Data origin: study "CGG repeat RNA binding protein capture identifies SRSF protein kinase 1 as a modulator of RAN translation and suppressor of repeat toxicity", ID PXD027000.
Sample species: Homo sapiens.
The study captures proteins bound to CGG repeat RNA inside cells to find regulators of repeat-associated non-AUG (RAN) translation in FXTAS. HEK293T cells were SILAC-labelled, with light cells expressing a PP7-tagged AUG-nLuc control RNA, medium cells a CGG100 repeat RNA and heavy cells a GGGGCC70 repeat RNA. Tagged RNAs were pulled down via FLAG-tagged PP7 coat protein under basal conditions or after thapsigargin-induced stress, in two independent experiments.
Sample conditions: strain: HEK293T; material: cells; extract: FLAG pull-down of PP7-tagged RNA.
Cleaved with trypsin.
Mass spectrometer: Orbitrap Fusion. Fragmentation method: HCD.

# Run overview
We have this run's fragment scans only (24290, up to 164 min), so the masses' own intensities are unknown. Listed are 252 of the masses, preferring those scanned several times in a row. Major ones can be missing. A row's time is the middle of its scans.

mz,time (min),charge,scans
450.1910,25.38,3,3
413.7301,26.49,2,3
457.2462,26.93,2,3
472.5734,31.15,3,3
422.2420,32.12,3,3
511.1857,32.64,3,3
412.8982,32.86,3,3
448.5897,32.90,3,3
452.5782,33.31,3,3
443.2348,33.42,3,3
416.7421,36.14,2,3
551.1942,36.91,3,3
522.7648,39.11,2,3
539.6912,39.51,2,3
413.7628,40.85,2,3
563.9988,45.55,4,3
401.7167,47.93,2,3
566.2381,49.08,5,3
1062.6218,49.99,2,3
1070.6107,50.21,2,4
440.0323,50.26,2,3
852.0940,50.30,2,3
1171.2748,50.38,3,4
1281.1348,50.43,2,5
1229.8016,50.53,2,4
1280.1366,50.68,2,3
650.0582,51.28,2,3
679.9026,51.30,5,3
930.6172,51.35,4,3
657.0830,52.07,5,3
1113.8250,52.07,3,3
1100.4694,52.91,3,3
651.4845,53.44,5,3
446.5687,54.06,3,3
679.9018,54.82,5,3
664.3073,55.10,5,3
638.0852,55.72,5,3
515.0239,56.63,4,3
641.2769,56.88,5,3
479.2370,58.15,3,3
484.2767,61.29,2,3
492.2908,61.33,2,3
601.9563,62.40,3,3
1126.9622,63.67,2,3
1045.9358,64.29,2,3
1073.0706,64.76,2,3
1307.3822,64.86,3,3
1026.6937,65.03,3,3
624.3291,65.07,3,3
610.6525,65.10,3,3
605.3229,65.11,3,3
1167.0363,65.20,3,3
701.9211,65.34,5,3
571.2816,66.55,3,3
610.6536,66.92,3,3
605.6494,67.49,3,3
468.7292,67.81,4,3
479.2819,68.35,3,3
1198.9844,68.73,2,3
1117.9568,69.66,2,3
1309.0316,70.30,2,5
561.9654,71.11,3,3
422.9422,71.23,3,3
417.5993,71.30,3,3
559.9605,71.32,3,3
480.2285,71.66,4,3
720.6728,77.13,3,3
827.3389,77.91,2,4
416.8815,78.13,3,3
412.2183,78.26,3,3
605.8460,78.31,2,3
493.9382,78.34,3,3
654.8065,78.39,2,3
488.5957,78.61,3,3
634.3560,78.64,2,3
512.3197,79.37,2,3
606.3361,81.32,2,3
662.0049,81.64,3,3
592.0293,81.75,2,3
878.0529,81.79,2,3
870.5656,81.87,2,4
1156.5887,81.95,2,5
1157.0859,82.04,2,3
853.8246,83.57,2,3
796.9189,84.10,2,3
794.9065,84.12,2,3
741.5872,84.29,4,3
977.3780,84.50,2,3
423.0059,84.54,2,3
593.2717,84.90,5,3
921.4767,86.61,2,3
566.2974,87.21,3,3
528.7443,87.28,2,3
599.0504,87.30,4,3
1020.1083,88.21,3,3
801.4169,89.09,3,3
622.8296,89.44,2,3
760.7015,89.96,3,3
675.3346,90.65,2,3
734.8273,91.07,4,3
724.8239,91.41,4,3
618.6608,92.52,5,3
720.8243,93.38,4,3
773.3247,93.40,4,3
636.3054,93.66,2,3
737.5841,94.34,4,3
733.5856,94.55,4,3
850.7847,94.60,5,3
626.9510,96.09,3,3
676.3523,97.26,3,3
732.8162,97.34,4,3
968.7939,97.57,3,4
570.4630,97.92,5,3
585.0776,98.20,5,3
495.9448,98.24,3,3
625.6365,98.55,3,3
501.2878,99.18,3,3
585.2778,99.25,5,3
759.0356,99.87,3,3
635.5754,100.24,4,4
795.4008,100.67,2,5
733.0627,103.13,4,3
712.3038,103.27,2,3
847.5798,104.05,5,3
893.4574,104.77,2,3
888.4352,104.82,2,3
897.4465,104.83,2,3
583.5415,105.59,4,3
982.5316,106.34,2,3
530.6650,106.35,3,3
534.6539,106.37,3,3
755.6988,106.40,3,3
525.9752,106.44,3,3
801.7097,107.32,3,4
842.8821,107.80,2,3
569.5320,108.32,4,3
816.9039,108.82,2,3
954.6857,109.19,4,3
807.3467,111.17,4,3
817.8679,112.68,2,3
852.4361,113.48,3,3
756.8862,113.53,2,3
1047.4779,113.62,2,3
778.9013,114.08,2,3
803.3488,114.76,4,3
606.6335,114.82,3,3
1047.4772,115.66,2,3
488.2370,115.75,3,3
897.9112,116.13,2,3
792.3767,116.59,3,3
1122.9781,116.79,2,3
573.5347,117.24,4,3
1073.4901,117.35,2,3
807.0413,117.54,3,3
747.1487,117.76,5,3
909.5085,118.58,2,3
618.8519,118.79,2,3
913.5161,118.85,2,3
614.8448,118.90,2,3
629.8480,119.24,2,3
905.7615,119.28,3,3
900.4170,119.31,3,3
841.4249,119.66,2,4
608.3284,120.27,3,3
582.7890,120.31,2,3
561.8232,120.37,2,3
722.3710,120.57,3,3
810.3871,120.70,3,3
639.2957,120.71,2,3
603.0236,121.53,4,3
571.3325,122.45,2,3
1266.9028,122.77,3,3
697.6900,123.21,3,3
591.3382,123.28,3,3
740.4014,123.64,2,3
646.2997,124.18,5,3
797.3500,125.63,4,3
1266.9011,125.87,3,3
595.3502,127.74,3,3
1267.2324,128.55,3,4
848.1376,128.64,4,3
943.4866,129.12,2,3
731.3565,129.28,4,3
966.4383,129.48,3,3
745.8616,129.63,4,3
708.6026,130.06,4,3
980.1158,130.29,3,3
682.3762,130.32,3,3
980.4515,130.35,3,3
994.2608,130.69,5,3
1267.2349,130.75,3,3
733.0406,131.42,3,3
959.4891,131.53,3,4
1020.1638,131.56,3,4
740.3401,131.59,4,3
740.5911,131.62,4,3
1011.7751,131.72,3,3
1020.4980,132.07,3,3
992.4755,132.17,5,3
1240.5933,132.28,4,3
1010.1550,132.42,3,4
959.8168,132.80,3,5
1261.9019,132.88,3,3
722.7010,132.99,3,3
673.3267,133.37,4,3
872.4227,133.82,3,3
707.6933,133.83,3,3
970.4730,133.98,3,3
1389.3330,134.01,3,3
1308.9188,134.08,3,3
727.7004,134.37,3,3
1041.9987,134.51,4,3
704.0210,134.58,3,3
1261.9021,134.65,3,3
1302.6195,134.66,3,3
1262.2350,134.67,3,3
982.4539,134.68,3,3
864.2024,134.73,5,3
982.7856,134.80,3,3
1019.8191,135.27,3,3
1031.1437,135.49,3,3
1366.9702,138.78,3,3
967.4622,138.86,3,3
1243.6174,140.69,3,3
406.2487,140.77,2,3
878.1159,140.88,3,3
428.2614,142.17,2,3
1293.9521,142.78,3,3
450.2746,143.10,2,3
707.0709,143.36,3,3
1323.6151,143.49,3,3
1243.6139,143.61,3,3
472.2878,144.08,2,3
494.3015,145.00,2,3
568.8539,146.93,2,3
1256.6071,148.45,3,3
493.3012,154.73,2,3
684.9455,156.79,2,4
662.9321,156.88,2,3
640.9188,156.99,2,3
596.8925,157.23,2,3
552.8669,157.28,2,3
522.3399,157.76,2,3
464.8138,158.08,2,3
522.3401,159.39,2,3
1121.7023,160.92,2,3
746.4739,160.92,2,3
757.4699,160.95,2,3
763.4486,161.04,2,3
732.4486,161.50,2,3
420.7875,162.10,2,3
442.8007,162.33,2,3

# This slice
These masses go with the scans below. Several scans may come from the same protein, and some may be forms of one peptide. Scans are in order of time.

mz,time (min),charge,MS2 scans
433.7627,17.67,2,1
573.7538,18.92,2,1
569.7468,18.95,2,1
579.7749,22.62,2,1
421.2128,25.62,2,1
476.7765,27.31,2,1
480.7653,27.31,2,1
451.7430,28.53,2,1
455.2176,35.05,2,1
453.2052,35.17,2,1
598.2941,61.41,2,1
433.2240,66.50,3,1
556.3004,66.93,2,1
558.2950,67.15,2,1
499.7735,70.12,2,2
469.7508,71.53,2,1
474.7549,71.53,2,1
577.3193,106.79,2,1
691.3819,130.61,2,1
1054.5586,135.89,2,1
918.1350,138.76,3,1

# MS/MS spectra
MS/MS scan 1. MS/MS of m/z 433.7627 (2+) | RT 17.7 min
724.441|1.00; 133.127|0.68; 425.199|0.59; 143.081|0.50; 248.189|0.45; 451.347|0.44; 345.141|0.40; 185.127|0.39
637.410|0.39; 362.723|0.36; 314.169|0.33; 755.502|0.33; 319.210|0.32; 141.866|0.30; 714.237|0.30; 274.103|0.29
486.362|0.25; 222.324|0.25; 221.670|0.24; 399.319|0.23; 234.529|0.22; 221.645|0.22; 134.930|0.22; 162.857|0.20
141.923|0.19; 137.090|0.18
Interpreted peaks: 133.127: y(1)-H2O | 143.081: b(2) | 248.189: y(2) | 274.103: internal-SGE | 319.210: y(6) 2+ | 345.141: internal-ASGE | 362.723: y(7) 2+ | 451.347: y(4) | 637.410: y(6) | 724.441: y(7)
Proposed sequence: AASGEAK(+4)PK(+4)
ID confidence: almost certain
From: Histone H1.4 (H1-4, P10412) (or a close relative)

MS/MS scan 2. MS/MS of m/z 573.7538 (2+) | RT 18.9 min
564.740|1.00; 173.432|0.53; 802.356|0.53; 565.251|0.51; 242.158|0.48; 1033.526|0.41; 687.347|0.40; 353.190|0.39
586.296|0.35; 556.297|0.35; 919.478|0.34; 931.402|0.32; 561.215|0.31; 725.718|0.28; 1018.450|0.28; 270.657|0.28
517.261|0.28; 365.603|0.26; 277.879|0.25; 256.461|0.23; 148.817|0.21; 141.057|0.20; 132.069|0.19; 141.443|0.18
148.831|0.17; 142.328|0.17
Interpreted peaks: 242.158: y(2) | 353.190: y(3)-H2O | 561.215: b(5) | 564.740: parent-H2O 2+ | 565.251: parent-NH3 2+ | 586.296: y(5) | 687.347: y(6) | 802.356: y(7) | 931.402: y(8) | 1018.450: y(9)
Proposed sequence: QSEDTNTESK(+8)
ID confidence: almost certain
From: Luc7-like protein 3 (LUC7L3, O95232)

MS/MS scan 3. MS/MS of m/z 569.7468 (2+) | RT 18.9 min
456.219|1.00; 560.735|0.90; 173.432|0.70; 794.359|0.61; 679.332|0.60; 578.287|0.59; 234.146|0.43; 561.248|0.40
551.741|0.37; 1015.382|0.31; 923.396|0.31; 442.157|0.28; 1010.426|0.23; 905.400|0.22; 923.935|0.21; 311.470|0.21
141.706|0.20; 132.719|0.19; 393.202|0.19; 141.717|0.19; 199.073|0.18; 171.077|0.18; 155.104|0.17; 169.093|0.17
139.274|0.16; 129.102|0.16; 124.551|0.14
Compared with scan 2, this peptide measures about 8.01 Da lighter. Shifted by that mass: that scan's y(2) to 234.146, y(5) to 578.287, y(6) to 679.332, y(7) to 794.359, y(8) to 923.396.
Interpreted peaks: 129.102: y(1)-H2O | 199.073: b(2)-NH3 | 234.146: y(2) | 442.157: b(4)-H2O | 560.735: parent-H2O 2+ | 561.248: y(5)-NH3 | 578.287: y(5) | 679.332: y(6) | 794.359: y(7) | 905.400: y(8)-H2O | 923.396: y(8) | 1010.426: y(9)
Proposed sequence: QSEDTNTESK
ID confidence: almost certain
From: Luc7-like protein 3 (LUC7L3, O95232)

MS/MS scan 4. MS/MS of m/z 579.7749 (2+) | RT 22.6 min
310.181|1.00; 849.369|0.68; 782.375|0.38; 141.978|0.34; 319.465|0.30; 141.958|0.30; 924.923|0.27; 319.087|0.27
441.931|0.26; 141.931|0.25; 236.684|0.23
Interpreted peaks: nothing assigned
Proposed sequence: none found

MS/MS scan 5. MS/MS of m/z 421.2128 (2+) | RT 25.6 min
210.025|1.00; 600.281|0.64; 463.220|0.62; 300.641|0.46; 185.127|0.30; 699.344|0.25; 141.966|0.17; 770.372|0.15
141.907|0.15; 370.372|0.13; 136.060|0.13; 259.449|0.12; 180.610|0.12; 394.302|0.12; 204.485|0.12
Interpreted peaks: 185.127: y(1) | 300.641: y(4) 2+ | 463.220: y(3) | 600.281: y(4) | 699.344: y(5) | 770.372: y(6)
Proposed sequence: AAVHYDR(+10)
ID confidence: almost certain
From: THO complex subunit 4 (ALYREF, Q86V81)

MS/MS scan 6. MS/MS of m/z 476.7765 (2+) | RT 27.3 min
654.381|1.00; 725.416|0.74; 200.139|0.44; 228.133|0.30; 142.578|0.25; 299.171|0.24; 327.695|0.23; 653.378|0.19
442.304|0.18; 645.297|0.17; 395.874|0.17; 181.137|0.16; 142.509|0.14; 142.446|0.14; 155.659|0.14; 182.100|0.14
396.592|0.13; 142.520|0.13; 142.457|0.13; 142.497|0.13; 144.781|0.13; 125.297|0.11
Interpreted peaks: 181.137: y(1) | 200.139: a(2) | 228.133: b(2) | 299.171: b(3) | 327.695: y(5) 2+ | 442.304: y(3) | 654.381: y(5) | 725.416: y(6)
Proposed sequence: NLAPDEK(+4)R(+6)
ID confidence: almost certain
From: Luc7-like protein 3 (LUC7L3, O95232)

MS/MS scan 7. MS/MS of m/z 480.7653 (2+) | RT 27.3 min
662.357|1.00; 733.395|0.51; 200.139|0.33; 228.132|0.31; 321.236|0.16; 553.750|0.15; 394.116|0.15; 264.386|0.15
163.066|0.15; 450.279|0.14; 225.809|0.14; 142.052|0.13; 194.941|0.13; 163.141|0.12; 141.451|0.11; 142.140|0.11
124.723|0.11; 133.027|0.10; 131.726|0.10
Against scan 6, the neutral mass is about 7.98 Da heavier. Recurring here: that scan's b(2). Moved by the same mass: that scan's y(3) to 450.279, y(5) to 662.357, y(6) to 733.395.
Interpreted peaks: 200.139: a(2) | 228.132: b(2) | 321.236: y(2) | 450.279: y(3) | 662.357: y(5) | 733.395: y(6)
Proposed sequence: NLAPDEK(+8)R(+10)
ID confidence: almost certain
From: Luc7-like protein 3 (LUC7L3, O95232)

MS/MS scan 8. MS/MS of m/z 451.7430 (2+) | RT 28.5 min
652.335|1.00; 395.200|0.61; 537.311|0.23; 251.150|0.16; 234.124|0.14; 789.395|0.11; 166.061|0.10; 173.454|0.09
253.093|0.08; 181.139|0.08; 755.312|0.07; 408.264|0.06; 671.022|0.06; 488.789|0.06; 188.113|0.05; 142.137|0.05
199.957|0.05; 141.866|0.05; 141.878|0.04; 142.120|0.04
Interpreted peaks: 181.139: y(1) | 251.150: b(2) | 253.093: internal-HD | 395.200: y(6) 2+ | 408.264: y(3) | 537.311: y(4) | 652.335: y(5) | 789.395: y(6)
Proposed sequence: IHDENLR(+6)
ID confidence: almost certain
From: Luc7-like protein 3 (LUC7L3, O95232)

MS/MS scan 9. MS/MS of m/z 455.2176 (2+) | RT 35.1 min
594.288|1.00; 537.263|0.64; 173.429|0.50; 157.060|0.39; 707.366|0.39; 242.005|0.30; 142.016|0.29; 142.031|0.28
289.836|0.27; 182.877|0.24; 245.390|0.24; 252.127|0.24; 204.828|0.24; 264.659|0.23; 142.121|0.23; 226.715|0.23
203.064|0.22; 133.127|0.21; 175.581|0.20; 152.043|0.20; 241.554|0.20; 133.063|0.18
Interpreted peaks: 133.127: y(1)-H2O | 203.064: b(2) | 537.263: y(4) | 594.288: y(5) | 707.366: y(6)
Proposed sequence: SDLGPC(cam)EK(+4)
ID confidence: more likely than not
From: Luc7-like protein 3 (LUC7L3, O95232), if the peptide is right

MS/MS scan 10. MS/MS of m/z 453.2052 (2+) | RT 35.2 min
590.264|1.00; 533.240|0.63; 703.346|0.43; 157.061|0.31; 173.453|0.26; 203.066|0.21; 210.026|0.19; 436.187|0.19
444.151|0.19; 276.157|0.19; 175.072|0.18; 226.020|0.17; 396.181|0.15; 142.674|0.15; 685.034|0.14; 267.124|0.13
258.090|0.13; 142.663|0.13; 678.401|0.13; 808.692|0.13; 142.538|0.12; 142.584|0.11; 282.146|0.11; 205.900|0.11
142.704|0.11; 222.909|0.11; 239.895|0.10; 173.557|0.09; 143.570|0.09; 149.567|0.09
Interpreted peaks: 175.072: a(2) | 203.066: b(2) | 258.090: internal-PC(cam) | 267.124: y(4) 2+ | 276.157: y(2) | 436.187: y(3) | 533.240: y(4) | 590.264: y(5) | 703.346: y(6)
Proposed sequence: SDLGPC(cam)EK
ID confidence: almost certain
From: Luc7-like protein 3 (LUC7L3, O95232)

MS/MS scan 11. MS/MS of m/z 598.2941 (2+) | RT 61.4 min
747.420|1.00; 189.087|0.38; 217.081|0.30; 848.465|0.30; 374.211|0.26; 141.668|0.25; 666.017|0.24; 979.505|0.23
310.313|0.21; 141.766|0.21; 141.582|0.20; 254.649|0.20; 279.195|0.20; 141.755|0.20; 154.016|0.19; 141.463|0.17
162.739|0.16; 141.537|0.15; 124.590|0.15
Interpreted peaks: 189.087: a(2) | 217.081: b(2) | 279.195: y(2) | 374.211: y(6) 2+ | 747.420: y(6) | 848.465: y(7) | 979.505: y(8)
Proposed sequence: SEMTPEELQK(+4)
ID confidence: highly likely
From: Small nuclear ribonucleoprotein Sm D2 (SNRPD2, P62316)

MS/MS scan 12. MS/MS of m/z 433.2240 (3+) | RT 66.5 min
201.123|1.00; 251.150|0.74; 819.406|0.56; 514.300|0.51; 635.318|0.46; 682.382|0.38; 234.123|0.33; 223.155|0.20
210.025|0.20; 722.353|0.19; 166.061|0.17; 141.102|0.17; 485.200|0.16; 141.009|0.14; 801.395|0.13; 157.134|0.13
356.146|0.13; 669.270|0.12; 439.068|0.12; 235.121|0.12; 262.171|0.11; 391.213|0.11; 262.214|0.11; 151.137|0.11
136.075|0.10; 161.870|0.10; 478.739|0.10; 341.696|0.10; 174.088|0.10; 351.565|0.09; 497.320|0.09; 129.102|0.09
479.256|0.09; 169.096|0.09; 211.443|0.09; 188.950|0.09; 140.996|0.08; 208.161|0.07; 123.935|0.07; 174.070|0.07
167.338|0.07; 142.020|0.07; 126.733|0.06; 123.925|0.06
Interpreted peaks: 151.137: y(1) | 201.123: a(2) | 262.171: y(2)-H2O | 356.146: internal-PEE | 391.213: y(3)-H2O | 478.739: y(8) 2+ | 479.256: b(4) | 635.318: y(5) | 669.270: internal-PSPEEE | 722.353: y(6) | 801.395: y(7)-H2O | 819.406: y(7)
Proposed sequence: DLLHPSPEEEK(+4)
ID confidence: almost certain
From: Small ribosomal subunit protein eS27 (RPS27, P42677)

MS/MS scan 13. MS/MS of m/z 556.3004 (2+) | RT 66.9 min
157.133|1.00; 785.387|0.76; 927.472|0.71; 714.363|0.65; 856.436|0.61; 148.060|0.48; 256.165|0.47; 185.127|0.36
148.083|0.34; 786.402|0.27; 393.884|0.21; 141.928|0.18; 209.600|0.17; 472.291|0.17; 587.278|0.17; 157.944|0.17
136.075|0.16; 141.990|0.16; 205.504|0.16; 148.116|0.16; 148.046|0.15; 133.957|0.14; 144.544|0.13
Interpreted peaks: 136.075: immonium Y | 157.133: a(2) | 185.127: b(2) | 256.165: b(3) | 714.363: y(6) | 785.387: y(7) | 856.436: y(8) | 927.472: y(9)
Proposed sequence: ALAAAGYDVEK(+4)
ID confidence: highly likely
From: Histone H1.4 (H1-4, P10412) (or a close relative)

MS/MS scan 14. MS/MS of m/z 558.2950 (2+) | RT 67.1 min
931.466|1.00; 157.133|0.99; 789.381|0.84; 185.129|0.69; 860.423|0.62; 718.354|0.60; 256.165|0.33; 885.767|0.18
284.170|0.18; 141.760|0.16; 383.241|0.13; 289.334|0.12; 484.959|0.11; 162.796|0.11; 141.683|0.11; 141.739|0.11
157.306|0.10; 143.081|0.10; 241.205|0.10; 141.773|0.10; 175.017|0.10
Against scan 13, the neutral mass is about 3.99 Da heavier. The peaks in common include scan 13's b(2) and b(3). Moved by the same mass: that scan's y(6) to 718.354, y(7) to 789.381, y(8) to 860.423, y(9) to 931.466.
Interpreted peaks: 143.081: internal-AA | 157.133: a(2) | 185.129: b(2) | 256.165: b(3) | 284.170: y(2) | 383.241: y(3) | 718.354: y(6) | 789.381: y(7) | 860.423: y(8) | 931.466: y(9)
Proposed sequence: ALAAAGYDVEK(+8)
ID confidence: almost certain
From: Histone H1.4 (H1-4, P10412) (or a close relative)

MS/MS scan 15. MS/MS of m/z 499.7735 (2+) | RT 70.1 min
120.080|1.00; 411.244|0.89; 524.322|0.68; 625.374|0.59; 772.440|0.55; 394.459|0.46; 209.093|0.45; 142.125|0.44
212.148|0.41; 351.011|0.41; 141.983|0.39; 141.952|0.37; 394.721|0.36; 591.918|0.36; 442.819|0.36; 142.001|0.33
Interpreted peaks: 120.080: immonium F | 209.093: b(2)-H2O | 212.148: y(2) | 411.244: y(4) | 524.322: y(5) | 625.374: y(6) | 772.440: y(7)
Proposed sequence: EPFTIAQGK(+8)
ID confidence: almost certain
From: Protein DEK (DEK, P35659)

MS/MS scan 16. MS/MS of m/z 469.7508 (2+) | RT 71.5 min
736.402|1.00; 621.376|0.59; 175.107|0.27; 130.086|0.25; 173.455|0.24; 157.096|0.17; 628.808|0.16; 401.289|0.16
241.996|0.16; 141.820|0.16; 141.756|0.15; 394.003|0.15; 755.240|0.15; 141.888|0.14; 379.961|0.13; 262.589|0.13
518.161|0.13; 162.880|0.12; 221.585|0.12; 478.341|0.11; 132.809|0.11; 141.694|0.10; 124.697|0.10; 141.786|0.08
Interpreted peaks: 175.107: a(2) | 401.289: y(3) | 621.376: y(5) | 736.402: y(6)
Proposed sequence: TTDGYLLR
ID confidence: highly likely
From: Small ribosomal subunit protein eS1 (RPS3A, P61247)

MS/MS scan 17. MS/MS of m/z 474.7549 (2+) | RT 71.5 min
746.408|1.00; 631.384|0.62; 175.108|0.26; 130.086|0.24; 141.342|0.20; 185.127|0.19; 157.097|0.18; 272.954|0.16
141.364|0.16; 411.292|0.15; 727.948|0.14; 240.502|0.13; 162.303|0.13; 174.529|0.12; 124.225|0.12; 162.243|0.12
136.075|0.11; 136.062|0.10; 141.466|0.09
Against scan 16, this peptide measures about 10.01 Da heavier. Shifted by that mass: scan 16's y(3) to 411.292, y(5) to 631.384, y(6) to 746.408.
Interpreted peaks: 136.075: immonium Y | 175.108: a(2) | 185.127: y(1) | 411.292: y(3) | 631.384: y(5) | 746.408: y(6)
Proposed sequence: TTDGYLLR(+10)
ID confidence: almost certain
From: Small ribosomal subunit protein eS1 (RPS3A, P61247)

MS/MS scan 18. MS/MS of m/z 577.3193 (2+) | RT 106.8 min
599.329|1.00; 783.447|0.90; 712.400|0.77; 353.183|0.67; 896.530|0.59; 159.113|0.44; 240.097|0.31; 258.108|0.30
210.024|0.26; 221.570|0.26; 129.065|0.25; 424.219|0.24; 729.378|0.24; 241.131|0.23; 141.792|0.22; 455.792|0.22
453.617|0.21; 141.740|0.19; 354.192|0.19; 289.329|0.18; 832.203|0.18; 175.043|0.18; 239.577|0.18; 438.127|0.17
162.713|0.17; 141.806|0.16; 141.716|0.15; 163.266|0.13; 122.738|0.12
Interpreted peaks: 240.097: b(2)-H2O | 258.108: b(2) | 353.183: b(3)-H2O | 424.219: b(4)-H2O | 599.329: y(5) | 712.400: y(6) | 783.447: y(7) | 896.530: y(8)
Proposed sequence: EQLAIAEFAR(+6)
ID confidence: highly likely
From: T-complex protein 1 subunit alpha (TCP1, P17987)

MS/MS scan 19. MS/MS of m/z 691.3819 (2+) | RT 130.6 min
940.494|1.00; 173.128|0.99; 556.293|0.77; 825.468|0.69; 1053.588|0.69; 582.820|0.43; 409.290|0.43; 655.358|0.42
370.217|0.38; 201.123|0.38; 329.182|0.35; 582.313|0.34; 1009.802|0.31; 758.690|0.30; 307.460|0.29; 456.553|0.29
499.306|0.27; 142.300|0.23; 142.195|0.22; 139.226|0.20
Interpreted peaks: 173.128: a(2) | 201.123: b(2) | 329.182: b(3) | 370.217: y(4) | 556.293: y(5) | 582.313: y(11)-H2O 2+ | 582.820: y(11)-NH3 2+ | 655.358: y(6) | 825.468: y(8) | 940.494: y(9) | 1053.588: y(10)
Proposed sequence: SIQLDGLVWGASK(+8)
ID confidence: almost certain
From: Elongation factor 1-delta (EEF1D, P29692)

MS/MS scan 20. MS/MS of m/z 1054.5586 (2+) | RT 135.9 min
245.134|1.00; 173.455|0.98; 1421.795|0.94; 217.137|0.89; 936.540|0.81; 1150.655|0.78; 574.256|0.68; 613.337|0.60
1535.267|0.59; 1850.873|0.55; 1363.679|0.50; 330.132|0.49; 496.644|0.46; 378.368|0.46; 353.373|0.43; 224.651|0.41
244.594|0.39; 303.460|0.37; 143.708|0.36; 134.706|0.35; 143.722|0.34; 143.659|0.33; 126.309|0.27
Interpreted peaks: 217.137: a(2) | 245.134: b(2) | 330.132: internal-VDD | 574.256: b(5) | 936.540: y(9) | 1150.655: y(11) | 1421.795: y(14)
Proposed sequence: MLVDDIGDVTITNDGATILK(+4)
ID confidence: highly likely
From: T-complex protein 1 subunit alpha (TCP1, P17987)

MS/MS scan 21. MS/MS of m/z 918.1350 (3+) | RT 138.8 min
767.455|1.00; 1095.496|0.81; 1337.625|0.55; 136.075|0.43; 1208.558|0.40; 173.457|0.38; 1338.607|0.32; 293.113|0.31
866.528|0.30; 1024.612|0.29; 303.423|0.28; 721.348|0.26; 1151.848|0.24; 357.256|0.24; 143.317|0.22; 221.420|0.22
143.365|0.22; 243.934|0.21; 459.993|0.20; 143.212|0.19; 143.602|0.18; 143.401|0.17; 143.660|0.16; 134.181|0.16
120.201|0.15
Interpreted peaks: 136.075: immonium Y | 293.113: internal-EY | 767.455: y(7) | 866.528: y(8) | 1024.612: y(10) | 1095.496: b(10) | 1208.558: b(11) | 1337.625: b(12)
Proposed sequence: VDIDDHTDLAIEYEVSAVPTVLAMK(+8)
ID confidence: highly likely
From: Thioredoxin, mitochondrial (TXN2, Q99757)

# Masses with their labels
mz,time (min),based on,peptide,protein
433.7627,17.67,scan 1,AASGEAK(+4)PK(+4),H1-4 (or a close relative)
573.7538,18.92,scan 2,QSEDTNTESK(+8),LUC7L3
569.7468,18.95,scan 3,QSEDTNTESK,LUC7L3
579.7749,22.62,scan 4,not assigned,-
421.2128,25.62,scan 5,AAVHYDR(+10),ALYREF
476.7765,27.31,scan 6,NLAPDEK(+4)R(+6),LUC7L3
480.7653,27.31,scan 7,NLAPDEK(+8)R(+10),LUC7L3
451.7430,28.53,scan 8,IHDENLR(+6),LUC7L3
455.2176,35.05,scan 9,SDLGPC(cam)EK(+4) (uncertain),"LUC7L3, if the peptide is right"
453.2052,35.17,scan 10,SDLGPC(cam)EK,LUC7L3
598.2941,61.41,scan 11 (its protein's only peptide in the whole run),SEMTPEELQK(+4),SNRPD2 (rests on one peptide)
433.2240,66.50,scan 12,DLLHPSPEEEK(+4),RPS27
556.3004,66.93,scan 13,ALAAAGYDVEK(+4),H1-4 (or a close relative)
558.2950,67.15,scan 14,ALAAAGYDVEK(+8),H1-4 (or a close relative)
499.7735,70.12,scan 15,EPFTIAQGK(+8),DEK
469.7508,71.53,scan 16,TTDGYLLR,RPS3A
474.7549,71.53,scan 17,TTDGYLLR(+10),RPS3A
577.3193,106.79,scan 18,EQLAIAEFAR(+6),TCP1
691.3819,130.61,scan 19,SIQLDGLVWGASK(+8),EEF1D
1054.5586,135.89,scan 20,MLVDDIGDVTITNDGATILK(+4),TCP1
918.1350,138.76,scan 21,VDIDDHTDLAIEYEVSAVPTVLAMK(+8),TXN2

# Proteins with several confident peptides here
- Scans 1, 13 and 14: 2 peptides of Histone H1.4 (H1-4, P10412). These scans cover residues 65-75 and 111-119 of its 219 residues. Each could also come from a close relative.
- Scans 2, 3, 6, 7, 8 and 10: 4 peptides of Luc7-like protein 3 (LUC7L3, O95232). These scans cover residues 17-24, 53-67 and 399-408 of its 432 residues. Scan 9 may belong here too.
- Scans 18 and 20: 2 peptides of T-complex protein 1 subunit alpha (TCP1, P17987). These scans cover residues 44-63 and 434-443 of its 556 residues.